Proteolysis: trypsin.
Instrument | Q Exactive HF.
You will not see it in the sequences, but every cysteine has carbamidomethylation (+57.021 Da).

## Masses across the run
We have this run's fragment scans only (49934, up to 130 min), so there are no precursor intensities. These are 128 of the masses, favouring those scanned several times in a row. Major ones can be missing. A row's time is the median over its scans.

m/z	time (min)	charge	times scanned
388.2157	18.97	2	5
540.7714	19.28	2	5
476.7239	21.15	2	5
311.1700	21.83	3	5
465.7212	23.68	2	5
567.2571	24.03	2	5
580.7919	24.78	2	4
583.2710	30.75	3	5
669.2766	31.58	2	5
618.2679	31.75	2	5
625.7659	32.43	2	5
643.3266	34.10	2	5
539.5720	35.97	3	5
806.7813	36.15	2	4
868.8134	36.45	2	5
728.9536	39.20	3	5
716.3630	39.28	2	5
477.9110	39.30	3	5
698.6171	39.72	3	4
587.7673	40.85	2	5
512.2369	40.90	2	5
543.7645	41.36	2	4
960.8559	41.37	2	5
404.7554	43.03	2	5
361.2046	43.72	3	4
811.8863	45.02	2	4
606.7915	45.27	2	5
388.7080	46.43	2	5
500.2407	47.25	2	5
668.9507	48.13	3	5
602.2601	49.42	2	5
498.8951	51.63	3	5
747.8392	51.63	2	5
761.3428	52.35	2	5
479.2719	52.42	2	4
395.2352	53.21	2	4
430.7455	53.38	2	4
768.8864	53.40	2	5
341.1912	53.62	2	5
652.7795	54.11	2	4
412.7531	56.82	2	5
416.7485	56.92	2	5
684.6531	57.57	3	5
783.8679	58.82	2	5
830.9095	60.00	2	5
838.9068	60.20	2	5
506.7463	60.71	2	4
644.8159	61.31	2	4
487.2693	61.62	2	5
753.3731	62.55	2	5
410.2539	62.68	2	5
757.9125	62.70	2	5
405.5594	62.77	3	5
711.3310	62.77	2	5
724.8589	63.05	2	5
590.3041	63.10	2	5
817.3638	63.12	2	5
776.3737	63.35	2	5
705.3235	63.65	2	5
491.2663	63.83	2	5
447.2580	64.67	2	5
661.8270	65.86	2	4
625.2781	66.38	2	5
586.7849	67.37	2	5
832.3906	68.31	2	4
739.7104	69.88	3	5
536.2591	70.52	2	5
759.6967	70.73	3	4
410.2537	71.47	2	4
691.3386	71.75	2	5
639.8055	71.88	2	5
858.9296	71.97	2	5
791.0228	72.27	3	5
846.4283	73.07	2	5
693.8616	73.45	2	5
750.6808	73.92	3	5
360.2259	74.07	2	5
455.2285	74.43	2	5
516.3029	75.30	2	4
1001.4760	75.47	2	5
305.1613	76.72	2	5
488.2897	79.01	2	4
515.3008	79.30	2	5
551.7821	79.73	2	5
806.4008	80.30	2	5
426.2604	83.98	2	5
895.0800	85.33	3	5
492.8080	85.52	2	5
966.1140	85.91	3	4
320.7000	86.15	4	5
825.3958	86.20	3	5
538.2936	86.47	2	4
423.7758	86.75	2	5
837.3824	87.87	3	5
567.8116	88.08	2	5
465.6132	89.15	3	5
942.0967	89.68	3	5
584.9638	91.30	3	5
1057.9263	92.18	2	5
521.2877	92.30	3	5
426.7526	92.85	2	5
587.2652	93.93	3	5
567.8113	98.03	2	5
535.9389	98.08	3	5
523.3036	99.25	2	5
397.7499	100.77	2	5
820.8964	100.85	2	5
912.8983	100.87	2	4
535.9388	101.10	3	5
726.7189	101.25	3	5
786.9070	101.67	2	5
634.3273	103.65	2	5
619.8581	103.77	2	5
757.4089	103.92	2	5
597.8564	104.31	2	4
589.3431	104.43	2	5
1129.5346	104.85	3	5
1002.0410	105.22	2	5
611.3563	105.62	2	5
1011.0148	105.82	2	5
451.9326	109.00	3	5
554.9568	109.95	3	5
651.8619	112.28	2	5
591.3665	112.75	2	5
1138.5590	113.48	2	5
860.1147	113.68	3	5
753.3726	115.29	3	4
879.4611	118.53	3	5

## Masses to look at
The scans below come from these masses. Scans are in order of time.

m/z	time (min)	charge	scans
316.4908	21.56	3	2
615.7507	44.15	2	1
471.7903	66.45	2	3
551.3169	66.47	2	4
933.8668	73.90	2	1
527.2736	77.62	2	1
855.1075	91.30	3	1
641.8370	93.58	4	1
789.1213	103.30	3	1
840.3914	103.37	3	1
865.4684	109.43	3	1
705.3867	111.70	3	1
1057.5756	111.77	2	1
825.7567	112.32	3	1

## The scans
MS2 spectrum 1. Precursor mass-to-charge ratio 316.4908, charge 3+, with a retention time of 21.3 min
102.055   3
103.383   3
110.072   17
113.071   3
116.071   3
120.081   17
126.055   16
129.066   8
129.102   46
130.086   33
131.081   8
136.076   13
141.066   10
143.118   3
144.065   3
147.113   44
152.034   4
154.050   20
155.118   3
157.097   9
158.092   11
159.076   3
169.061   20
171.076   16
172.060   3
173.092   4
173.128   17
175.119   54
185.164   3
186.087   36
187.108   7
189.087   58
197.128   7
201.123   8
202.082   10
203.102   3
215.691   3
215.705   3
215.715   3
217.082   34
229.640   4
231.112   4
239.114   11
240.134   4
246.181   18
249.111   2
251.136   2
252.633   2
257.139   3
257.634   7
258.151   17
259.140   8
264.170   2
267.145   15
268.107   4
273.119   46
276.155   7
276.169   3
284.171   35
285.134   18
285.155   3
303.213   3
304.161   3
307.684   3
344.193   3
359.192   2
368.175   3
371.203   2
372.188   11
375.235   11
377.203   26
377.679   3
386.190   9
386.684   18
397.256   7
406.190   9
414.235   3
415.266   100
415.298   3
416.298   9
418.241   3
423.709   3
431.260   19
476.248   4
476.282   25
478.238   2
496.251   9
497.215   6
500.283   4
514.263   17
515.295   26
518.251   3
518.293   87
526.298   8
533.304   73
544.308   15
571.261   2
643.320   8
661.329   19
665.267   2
Ions assigned:
147.113 → y1
276.155 → y2
377.203 → y3
514.263 → y4
257.634 → y4^2
661.329 → y5
423.709 → y7^2
159.076 → b2
571.261 → b5
129.102 → y1-H2O
130.086 → y1-NH3
359.192 → y3-H2O
496.251 → y4-H2O
643.320 → y5-H2O
386.190 → y6-H2O^2
386.684 → y6-NH3^2
141.066 → b2-H2O
131.081 → a2
259.140 → a3
102.055 → immonium E
110.072 → immonium H
120.081 → immonium F
Putative peptide: TGQFHTEK
Confidence: very high

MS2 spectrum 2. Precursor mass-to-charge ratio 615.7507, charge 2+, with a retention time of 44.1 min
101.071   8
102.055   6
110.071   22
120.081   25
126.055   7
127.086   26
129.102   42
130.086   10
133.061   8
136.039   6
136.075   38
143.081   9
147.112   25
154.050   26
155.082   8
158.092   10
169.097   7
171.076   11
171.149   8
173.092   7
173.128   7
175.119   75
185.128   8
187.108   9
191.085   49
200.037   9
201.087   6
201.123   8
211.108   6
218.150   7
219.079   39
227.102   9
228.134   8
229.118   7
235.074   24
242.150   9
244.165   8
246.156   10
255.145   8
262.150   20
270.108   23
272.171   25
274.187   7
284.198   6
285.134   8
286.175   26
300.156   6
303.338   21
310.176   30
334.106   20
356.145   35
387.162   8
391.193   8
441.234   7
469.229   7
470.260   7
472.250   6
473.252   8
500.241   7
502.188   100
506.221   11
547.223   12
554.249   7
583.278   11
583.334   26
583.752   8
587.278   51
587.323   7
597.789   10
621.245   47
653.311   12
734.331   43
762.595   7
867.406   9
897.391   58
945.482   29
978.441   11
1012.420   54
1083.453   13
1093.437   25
Ions assigned:
175.119 → y1
262.150 → y2
391.193 → y3
506.221 → y4
621.245 → y5
734.331 → y6
897.391 → y7
1012.420 → y8
1083.453 → y9
219.079 → b2
334.106 → b3
158.092 → y1-NH3
155.082 → b2-CH4SO
270.108 → b3-CH4SO
191.085 → a2
583.752 → parent-CH4SO^2
102.055 → immonium E
136.075 → immonium Y
Putative peptide: M(+15.99)ADYLDDESR
Confidence: very high

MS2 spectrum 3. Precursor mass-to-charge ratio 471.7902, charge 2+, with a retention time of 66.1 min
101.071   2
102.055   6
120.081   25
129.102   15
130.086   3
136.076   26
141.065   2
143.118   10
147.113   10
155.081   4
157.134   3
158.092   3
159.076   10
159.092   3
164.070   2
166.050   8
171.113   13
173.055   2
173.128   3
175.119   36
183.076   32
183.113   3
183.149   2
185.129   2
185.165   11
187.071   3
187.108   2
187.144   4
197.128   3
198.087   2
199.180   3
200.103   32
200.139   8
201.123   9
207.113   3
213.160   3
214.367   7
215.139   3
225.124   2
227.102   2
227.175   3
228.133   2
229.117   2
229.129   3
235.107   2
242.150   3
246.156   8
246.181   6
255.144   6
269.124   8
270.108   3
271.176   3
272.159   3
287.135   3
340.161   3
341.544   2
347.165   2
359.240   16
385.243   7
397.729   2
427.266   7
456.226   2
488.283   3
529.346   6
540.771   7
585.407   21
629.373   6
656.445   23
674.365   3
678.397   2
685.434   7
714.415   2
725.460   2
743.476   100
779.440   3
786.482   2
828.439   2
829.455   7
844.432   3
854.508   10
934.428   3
Ions assigned:
175.119 → y1
246.156 → y2
359.240 → y3
585.407 → y5
656.445 → y6
743.476 → y7
200.103 → b2
287.135 → b3
158.092 → y1-NH3
229.129 → y2-NH3
725.460 → y7-H2O
854.508 → y8-NH3
427.266 → y8-H2O^2
183.076 → b2-NH3
269.124 → b3-H2O
270.108 → b3-NH3
340.161 → b4-H2O
141.065 → internal SA-H2O
157.134 → internal AL-CO
159.076 → internal SA
185.129 → internal AL
199.180 → internal LL-CO
227.175 → internal LL
272.159 → internal SAL
385.243 → internal SALL
101.071 → immonium Q
Putative peptide: AQSALLLAR
Confidence: very high

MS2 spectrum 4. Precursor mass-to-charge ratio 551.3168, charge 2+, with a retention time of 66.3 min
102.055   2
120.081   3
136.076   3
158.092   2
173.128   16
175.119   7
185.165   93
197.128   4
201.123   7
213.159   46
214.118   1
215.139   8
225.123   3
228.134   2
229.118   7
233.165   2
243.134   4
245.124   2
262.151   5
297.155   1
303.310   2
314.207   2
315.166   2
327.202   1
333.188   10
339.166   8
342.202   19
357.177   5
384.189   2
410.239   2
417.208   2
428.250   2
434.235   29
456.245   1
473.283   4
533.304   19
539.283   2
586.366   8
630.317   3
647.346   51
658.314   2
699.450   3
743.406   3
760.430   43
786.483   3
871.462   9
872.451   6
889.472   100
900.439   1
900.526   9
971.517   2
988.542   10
Ions assigned:
175.119 → y1
262.151 → y2
333.188 → y3
434.235 → y4
533.304 → y5
647.346 → y6
760.430 → y7
889.472 → y8
988.542 → y9
213.159 → b2
342.202 → b3
158.092 → y1-NH3
245.124 → y2-NH3
417.208 → y4-NH3
630.317 → y6-NH3
743.406 → y7-NH3
871.462 → y8-H2O
872.451 → y8-NH3
971.517 → y9-NH3
185.165 → a2
314.207 → a3
173.128 → internal VT-CO
201.123 → internal VT
214.118 → internal NV
215.139 → internal EL-CO
225.123 → internal EL-H2O
228.134 → internal LN
229.118 → internal VE
243.134 → internal EL
297.155 → internal NVT-H2O
315.166 → internal NVT
327.202 → internal LNV
339.166 → internal ELN-H2O
357.177 → internal ELN
428.250 → internal LNVT
456.245 → internal VELN
102.055 → immonium E
Putative peptide: LVELNVTASR
Confidence: very high

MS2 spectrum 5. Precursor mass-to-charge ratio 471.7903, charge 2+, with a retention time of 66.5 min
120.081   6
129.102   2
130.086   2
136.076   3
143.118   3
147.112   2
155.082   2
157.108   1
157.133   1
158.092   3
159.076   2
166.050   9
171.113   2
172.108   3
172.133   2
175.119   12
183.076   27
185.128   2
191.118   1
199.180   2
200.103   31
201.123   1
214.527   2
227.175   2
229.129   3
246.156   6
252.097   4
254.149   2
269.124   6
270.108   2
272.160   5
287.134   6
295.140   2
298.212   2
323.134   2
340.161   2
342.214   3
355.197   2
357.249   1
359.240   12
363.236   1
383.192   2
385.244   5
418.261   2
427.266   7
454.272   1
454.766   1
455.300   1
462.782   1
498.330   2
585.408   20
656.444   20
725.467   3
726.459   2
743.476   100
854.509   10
Same precursor as scan 3 and at about the same time. Recurring here: scan 3's b2, b3, y1, y2, y3, y5, y6 and y7.
Ions assigned:
175.119 → y1
246.156 → y2
359.240 → y3
585.408 → y5
656.444 → y6
743.476 → y7
200.103 → b2
287.134 → b3
157.108 → y1-H2O
158.092 → y1-NH3
229.129 → y2-NH3
342.214 → y3-NH3
455.300 → y4-NH3
725.467 → y7-H2O
363.236 → y7-H2O^2
854.509 → y8-NH3
427.266 → y8-H2O^2
183.076 → b2-NH3
269.124 → b3-H2O
270.108 → b3-NH3
340.161 → b4-H2O
172.108 → a2
462.782 → parent-H2O^2
157.133 → internal AL-CO
159.076 → internal SA
185.128 → internal AL
199.180 → internal LL-CO
227.175 → internal LL
254.149 → internal SAL-H2O
272.160 → internal SAL
298.212 → internal ALL
385.244 → internal SALL
Putative peptide: AQSALLLAR
Confidence: very high

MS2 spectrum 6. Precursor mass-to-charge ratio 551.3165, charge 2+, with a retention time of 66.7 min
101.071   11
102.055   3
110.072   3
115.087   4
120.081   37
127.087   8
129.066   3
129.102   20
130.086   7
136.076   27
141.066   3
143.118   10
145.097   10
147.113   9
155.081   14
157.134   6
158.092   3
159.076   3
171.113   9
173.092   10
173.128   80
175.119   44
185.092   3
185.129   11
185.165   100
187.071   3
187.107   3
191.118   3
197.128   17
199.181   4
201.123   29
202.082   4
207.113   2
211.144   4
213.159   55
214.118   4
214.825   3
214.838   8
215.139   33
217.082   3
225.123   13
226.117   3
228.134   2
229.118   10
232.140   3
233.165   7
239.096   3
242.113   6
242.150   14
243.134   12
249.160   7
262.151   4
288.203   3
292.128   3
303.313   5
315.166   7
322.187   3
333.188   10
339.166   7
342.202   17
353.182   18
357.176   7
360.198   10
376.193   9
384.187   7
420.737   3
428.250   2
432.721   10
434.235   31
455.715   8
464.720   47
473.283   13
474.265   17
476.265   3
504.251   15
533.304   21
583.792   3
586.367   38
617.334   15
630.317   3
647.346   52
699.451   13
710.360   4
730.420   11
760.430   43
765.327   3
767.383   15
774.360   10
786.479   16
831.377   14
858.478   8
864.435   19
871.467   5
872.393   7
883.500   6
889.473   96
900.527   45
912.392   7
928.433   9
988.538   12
The same precursor as scan 4 and at about the same time. Recurring here: that scan's y2, y3, y4, y5, y6, y7, y8 and y9.
Ions assigned:
175.119 → y1
262.151 → y2
333.188 → y3
434.235 → y4
533.304 → y5
647.346 → y6
760.430 → y7
889.473 → y8
988.538 → y9
213.159 → b2
342.202 → b3
158.092 → y1-NH3
630.317 → y6-NH3
871.467 → y8-H2O
185.165 → a2
315.166 → internal NVT
339.166 → internal ELN-H2O
357.176 → internal ELN
428.250 → internal LNVT
102.055 → immonium E
Putative peptide: LVELNVTASR
Confidence: very high

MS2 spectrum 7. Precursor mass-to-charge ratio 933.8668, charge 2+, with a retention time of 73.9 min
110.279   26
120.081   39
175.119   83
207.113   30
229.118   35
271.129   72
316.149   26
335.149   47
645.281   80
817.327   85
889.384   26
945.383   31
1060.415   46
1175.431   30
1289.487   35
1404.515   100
Ions assigned:
175.119 → y1
335.149 → y2
645.281 → y4
817.327 → y6
945.383 → y7
1060.415 → y8
1175.431 → y9
1289.487 → y10
1404.515 → y11
229.118 → b2
316.149 → b3
120.081 → immonium F
Putative peptide: IDSFDNDDQGDYFCR
Confidence: very high

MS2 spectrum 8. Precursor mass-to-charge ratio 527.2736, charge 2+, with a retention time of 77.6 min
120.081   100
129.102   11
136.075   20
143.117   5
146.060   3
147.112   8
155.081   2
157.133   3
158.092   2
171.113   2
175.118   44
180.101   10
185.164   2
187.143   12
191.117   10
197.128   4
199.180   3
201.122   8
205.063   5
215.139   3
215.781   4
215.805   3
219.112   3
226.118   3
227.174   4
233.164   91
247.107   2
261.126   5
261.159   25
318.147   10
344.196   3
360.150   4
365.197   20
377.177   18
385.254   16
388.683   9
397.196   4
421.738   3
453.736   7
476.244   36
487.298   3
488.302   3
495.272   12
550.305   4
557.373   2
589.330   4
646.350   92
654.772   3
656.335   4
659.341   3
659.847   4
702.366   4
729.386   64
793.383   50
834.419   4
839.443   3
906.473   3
Ions assigned:
175.118 → y1
377.177 → y3
476.244 → y4
589.330 → y5
646.350 → y6
793.383 → y7
397.196 → y7^2
906.473 → y8
453.736 → y8^2
261.159 → b2
158.092 → y1-NH3
360.150 → y3-NH3
729.386 → y7-CH4SO
365.197 → y7-CH4SO^2
388.683 → y7-NH3^2
421.738 → y8-CH4SO^2
344.196 → b3-CH4SO
233.164 → a2
495.272 → parent-CH4SO^2
143.117 → internal GL-CO
171.113 → internal GL
205.063 → internal M(+15.99)G
261.126 → internal LM(+15.99)
318.147 → internal LM(+15.99)G
120.081 → immonium F
Putative peptide: FLM(+15.99)GLVSDR
Confidence: very high

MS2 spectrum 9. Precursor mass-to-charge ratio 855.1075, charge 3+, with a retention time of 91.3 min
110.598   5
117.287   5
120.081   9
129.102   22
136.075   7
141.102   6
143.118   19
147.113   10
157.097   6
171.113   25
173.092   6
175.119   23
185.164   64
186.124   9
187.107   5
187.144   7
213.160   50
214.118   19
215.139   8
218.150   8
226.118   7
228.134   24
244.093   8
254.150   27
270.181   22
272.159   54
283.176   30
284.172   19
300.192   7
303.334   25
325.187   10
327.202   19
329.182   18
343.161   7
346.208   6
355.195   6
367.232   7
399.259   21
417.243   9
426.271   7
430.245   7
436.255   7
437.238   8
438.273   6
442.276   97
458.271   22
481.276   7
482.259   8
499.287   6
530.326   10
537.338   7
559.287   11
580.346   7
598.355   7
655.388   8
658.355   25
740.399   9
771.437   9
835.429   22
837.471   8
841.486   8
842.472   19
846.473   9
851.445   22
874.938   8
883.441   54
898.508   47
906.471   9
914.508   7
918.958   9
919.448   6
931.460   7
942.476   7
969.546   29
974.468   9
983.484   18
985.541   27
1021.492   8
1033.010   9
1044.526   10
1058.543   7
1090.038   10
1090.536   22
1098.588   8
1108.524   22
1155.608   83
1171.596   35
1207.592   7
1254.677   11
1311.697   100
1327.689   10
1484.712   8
Ions assigned:
147.113 → y1
218.150 → y2
346.208 → y3
417.243 → y4
530.326 → y5
835.429 → y8
906.471 → y9
1021.492 → y10
1108.524 → y11
1207.592 → y12
883.441 → y17^2
918.958 → y18^2
983.484 → y19^2
1033.010 → y20^2
1090.038 → y21^2
171.113 → b2
272.159 → b3
499.287 → b5
598.355 → b6
129.102 → y1-H2O
329.182 → y3-NH3
771.437 → y8-CH4SO
842.472 → y9-CH4SO
1044.526 → y11-CH4SO
851.445 → y17-CH4SO^2
874.938 → y17-NH3^2
974.468 → y19-H2O^2
254.150 → b3-H2O
367.232 → b4-H2O
481.276 → b5-H2O
482.259 → b5-NH3
580.346 → b6-H2O
143.118 → a2
226.118 → internal APG
244.093 → internal DAG
283.176 → internal PGK
327.202 → internal LNV
343.161 → internal NVE
430.245 → internal PGKF
559.287 → internal PGKFE
658.355 → internal PGKFEV
120.081 → immonium F
1090.536 → y21^2 13C
Putative peptide: VATLNVEAPGKFEVSDAGTM(+15.99)LAQAK
Confidence: very high

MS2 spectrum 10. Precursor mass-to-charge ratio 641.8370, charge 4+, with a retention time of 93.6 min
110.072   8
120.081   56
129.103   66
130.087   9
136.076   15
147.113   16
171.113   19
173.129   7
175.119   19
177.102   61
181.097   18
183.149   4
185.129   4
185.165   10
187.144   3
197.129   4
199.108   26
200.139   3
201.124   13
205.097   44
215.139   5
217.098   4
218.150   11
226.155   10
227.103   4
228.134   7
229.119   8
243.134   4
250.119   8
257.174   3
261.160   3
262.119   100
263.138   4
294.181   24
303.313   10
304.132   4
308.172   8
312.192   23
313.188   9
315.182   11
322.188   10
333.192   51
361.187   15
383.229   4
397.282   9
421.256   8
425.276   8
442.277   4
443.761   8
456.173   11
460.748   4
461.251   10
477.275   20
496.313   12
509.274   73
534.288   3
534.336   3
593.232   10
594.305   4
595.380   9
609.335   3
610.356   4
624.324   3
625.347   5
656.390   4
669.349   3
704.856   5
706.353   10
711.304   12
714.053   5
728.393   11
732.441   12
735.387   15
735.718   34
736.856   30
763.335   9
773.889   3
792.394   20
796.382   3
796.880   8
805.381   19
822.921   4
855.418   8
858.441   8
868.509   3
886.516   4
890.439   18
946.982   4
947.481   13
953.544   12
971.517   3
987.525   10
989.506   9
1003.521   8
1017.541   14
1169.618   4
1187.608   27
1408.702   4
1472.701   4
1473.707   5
Ions assigned:
147.113 → y1
218.150 → y2
792.394 → y8
460.748 → y9^2
1017.541 → y10
509.274 → y10^2
1472.701 → y14
736.856 → y14^2
805.381 → y15^2
890.439 → y17^2
946.982 → y18^2
1003.521 → y19^2
669.349 → y19^3
735.387 → y21^3
205.097 → b2
262.119 → b3
361.187 → b4
822.921 → b16^2
129.103 → y1-H2O
130.087 → y1-NH3
200.139 → y2-H2O
201.124 → y2-NH3
728.393 → y8-CH4SO
953.544 → y10-CH4SO
477.275 → y10-CH4SO^2
1408.702 → y14-CH4SO
704.856 → y14-CH4SO^2
796.382 → y15-H2O^2
796.880 → y15-NH3^2
858.441 → y17-CH4SO^2
971.517 → y19-CH4SO^2
177.102 → a2
333.192 → a4
171.113 → internal AV
181.097 → internal PT-H2O
185.129 → internal IA
187.144 → internal TL-CO
197.129 → internal VP
199.108 → internal PT
215.139 → internal TL
226.155 → internal PK
227.103 → internal PE
294.181 → internal PTL-H2O
308.172 → internal AVH
312.192 → internal PTL
397.282 → internal LIAV
421.256 → internal IAVH
425.276 → internal PTLI
456.173 → internal PEND
496.313 → internal PTLIA
595.380 → internal PTLIAV
110.072 → immonium H
120.081 → immonium F
735.718 → y21^3 13C
1473.707 → y14 13C
Putative peptide: GFGVPTLIAVHPENDPKGEGM(+15.99)AIAK
Confidence: very high

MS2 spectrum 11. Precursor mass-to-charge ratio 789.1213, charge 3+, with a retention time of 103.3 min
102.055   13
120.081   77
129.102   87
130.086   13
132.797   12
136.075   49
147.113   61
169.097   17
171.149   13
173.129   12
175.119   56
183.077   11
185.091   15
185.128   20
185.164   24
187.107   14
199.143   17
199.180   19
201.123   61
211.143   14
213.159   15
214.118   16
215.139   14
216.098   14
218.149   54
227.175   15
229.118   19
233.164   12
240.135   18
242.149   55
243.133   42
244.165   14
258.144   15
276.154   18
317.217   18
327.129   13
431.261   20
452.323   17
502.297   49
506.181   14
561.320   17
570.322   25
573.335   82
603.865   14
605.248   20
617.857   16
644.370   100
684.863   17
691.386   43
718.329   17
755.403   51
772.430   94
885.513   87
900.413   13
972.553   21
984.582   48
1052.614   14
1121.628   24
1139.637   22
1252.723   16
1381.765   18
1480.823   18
Ions assigned:
147.113 → y1
218.149 → y2
317.217 → y3
431.261 → y4
502.297 → y5
573.335 → y6
644.370 → y7
772.430 → y8
885.513 → y9
984.582 → y10
452.323 → b4
1052.614 → b11
1139.637 → b12
570.322 → b12^2
1252.723 → b13
1381.765 → b14
691.386 → b14^2
1480.823 → b15
129.102 → y1-H2O
130.086 → y1-NH3
201.123 → y2-NH3
755.403 → y8-NH3
1121.628 → b12-H2O
561.320 → b12-H2O^2
617.857 → b13-H2O^2
185.164 → internal VI-CO
199.180 → internal LI-CO
211.143 → internal PL
213.159 → internal VI
214.118 → internal NV
215.139 → internal LE-CO
216.098 → internal TN
227.175 → internal LI
229.118 → internal EV
240.135 → internal ISG-H2O
242.149 → internal IQ
243.133 → internal LE
258.144 → internal ISG
102.055 → immonium E
Putative peptide: KPLIISGTNAGSLEVIQAAANVAK
Confidence: very high

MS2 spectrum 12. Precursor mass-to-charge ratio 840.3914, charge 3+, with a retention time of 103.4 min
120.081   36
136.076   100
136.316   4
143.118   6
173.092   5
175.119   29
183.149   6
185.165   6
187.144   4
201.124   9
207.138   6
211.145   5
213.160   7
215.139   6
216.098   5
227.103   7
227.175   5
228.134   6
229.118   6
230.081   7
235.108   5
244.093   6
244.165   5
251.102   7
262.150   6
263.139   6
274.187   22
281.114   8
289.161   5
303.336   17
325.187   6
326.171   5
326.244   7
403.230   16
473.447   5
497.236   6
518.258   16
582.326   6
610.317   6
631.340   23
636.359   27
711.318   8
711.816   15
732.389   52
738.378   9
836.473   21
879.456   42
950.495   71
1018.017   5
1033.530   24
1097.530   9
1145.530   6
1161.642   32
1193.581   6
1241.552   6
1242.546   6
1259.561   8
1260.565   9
Ions assigned:
175.119 → y1
274.187 → y2
403.230 → y3
518.258 → y4
631.340 → y5
732.389 → y6
879.456 → y7
950.495 → y8
1097.530 → y9
1145.530 → y21^2
229.118 → b2
497.236 → b6
610.317 → b7
738.378 → b9
1033.530 → y9-CH4SO
1241.552 → b13-NH3
201.124 → a2
582.326 → a7
183.149 → internal PL-CO
187.144 → internal TL-CO
211.145 → internal PL
215.139 → internal TL
216.098 → internal NE-CO
235.108 → internal AY
244.093 → internal NE
325.187 → internal GGPL
120.081 → immonium F
136.076 → immonium Y
1242.546 → b13-NH3 13C
Putative peptide: LN(+0.98)GGGPLGAYNENYM(+15.99)AFTLDEVR at M+1
Confidence: high

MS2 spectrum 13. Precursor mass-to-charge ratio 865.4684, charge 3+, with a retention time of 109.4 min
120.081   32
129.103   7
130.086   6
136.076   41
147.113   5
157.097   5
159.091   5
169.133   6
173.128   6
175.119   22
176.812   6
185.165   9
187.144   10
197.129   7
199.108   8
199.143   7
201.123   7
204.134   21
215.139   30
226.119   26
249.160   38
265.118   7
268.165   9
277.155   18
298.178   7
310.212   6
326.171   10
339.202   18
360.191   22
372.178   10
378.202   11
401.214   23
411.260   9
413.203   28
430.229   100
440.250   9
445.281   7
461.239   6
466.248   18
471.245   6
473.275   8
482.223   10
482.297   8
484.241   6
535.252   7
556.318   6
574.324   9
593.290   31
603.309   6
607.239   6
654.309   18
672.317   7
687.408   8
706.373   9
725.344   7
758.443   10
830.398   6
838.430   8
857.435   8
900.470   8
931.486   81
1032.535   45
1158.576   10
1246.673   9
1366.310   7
Ions assigned:
147.113 → y1
204.134 → y2
430.229 → y4
593.290 → y5
706.373 → y6
931.486 → y8
466.248 → y8^2
1032.535 → y9
1246.673 → y11
277.155 → b2
378.202 → b3
129.103 → y1-H2O
130.086 → y1-NH3
413.203 → y4-NH3
360.191 → b3-H2O
473.275 → b4-H2O
574.324 → b5-H2O
687.408 → b6-H2O
758.443 → b7-H2O
249.160 → a2
173.128 → internal SL-CO
187.144 → internal TL-CO
197.129 → internal TL-H2O
199.108 → internal TP
201.123 → internal SL
215.139 → internal TL
226.119 → internal PQ
265.118 → internal YT
298.178 → internal PSL
339.202 → internal PQI
440.250 → internal ITPQ
136.076 → immonium Y
Putative peptide: IYTLTLAPSLDSATITPQIYPEGK at M+2
Confidence: high

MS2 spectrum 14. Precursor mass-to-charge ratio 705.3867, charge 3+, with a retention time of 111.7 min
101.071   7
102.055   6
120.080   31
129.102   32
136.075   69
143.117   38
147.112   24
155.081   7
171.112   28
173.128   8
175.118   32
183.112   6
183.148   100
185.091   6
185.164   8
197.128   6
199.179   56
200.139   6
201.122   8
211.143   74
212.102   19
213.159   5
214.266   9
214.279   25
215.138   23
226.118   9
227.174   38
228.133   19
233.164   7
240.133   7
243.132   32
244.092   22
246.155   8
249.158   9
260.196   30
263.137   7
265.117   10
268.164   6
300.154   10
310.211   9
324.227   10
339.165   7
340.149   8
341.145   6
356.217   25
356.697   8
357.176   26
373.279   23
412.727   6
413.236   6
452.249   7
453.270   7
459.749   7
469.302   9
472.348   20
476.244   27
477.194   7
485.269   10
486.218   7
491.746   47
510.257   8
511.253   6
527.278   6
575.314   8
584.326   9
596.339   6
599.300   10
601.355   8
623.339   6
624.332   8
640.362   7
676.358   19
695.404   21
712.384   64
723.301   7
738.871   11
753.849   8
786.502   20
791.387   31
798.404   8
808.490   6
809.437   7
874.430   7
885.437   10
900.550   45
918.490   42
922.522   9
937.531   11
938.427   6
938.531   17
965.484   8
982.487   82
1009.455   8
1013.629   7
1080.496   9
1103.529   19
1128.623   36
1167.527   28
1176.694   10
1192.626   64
Ions assigned:
147.112 → y1
260.196 → y2
798.404 → y6
885.437 → y7
982.487 → y8
491.746 → y8^2
1192.626 → y10
227.174 → b2
356.217 → b3
469.302 → b4
584.326 → b5
712.384 → b6
809.437 → b7
922.522 → b8
129.102 → y1-H2O
918.490 → y8-CH4SO
459.749 → y8-CH4SO^2
1128.623 → y10-CH4SO
199.179 → a2
324.227 → internal LPL
341.145 → internal DQP
357.176 → internal LDQ
477.194 → internal PSYE
486.218 → internal ELDQ
723.301 → internal PSYEM(+15.99)V
101.071 → immonium Q
102.055 → immonium E
136.075 → immonium Y
Putative peptide: LIELDQPLPLPSYEM(+15.99)VLK
Confidence: very high
Probable second peptide in the scan: LNKEPIIEYLNSNIVLLK, 3+, precursor 705.08. Ions: b2 228.133, y3 373.279, y4 472.348, b4 485.269, b6 695.404, y7 786.502, b7 808.490, y8 900.550, b8 937.531, y9 1013.629, y10 1176.694

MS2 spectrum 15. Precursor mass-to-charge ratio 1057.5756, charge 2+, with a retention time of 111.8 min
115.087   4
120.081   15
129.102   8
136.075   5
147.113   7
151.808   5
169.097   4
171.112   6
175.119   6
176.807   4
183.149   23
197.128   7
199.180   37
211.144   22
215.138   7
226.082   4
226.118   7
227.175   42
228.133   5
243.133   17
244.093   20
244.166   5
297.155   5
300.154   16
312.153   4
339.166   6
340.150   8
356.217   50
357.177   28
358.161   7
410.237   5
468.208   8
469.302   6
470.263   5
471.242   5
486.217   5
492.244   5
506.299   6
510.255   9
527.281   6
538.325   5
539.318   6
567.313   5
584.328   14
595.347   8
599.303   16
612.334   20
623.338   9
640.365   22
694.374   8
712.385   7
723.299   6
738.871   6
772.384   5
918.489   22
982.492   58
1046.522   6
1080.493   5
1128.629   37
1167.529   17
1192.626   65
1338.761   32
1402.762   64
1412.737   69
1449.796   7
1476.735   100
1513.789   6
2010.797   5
The same neutral mass as scan 14, in a different charge state and at about the same time. Shared peaks include scan 14's b2, b3, b4, b5, b6, y1, y8 and y10.
Ions assigned:
147.113 → y1
506.299 → y4
982.492 → y8
1192.626 → y10
1402.762 → y12
227.175 → b2
356.217 → b3
469.302 → b4
584.328 → b5
712.385 → b6
129.102 → y1-H2O
918.489 → y8-CH4SO
1128.629 → y10-CH4SO
1338.761 → y12-CH4SO
1513.789 → y13-NH3
694.374 → b6-H2O
199.180 → a2
340.150 → internal ELD-H2O
357.177 → internal LDQ
358.161 → internal ELD
471.242 → internal IELD
486.217 → internal ELDQ
723.299 → internal PSYEM(+15.99)V
136.075 → immonium Y
Putative peptide: LIELDQPLPLPSYEM(+15.99)VLK
Confidence: very high
Probable second peptide in the scan: GIELNIPLVSAAM(+15.99)DTVTEAR, 2+, precursor 1058.55. Ions: b2 171.112, y1 175.119, b3 300.154, b5 527.281, b6 640.365, y10 1080.493, y11 1167.529, y14 1476.735

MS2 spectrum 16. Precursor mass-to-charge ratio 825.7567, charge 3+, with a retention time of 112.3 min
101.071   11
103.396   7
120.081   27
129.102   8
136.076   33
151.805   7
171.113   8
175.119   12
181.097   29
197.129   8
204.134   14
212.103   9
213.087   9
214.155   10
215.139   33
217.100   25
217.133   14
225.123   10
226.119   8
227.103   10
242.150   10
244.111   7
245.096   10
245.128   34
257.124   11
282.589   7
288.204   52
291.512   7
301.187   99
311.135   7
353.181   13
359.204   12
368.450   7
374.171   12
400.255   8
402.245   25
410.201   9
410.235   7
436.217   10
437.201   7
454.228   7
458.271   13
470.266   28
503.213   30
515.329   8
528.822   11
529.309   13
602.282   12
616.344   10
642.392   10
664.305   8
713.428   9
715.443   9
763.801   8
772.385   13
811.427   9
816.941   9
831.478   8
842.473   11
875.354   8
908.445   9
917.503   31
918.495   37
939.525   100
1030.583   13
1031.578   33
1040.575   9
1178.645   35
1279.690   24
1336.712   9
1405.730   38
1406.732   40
Ions assigned:
175.119 → y1
359.204 → y3
458.271 → y4
529.309 → y5
642.392 → y6
713.428 → y7
842.473 → y8
939.525 → y9
470.266 → y9^2
1040.575 → y10
171.113 → b2
772.385 → b7
257.124 → internal AGQ
374.171 → internal PFE
503.213 → internal PFEE
602.282 → internal PFEEV
664.305 → internal PFYAGQ
101.071 → immonium Q
120.081 → immonium F
136.076 → immonium Y
Putative peptide: GLPFEEVPFYAGQTPEALAVSPR
Confidence: very high

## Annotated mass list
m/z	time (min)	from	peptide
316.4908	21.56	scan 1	TGQFHTEK
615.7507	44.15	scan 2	M(+15.99)ADYLDDESR
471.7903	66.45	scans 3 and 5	AQSALLLAR
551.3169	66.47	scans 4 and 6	LVELNVTASR
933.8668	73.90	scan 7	IDSFDNDDQGDYFCR
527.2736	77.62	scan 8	FLM(+15.99)GLVSDR
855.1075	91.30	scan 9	VATLNVEAPGKFEVSDAGTM(+15.99)LAQAK
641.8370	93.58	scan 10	GFGVPTLIAVHPENDPKGEGM(+15.99)AIAK
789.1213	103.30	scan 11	KPLIISGTNAGSLEVIQAAANVAK
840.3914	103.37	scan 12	LN(+0.98)GGGPLGAYNENYM(+15.99)AFTLDEVR at M+1
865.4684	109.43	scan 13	IYTLTLAPSLDSATITPQIYPEGK at M+2
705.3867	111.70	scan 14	LIELDQPLPLPSYEM(+15.99)VLK
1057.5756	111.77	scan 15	LIELDQPLPLPSYEM(+15.99)VLK
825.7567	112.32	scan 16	GLPFEEVPFYAGQTPEALAVSPR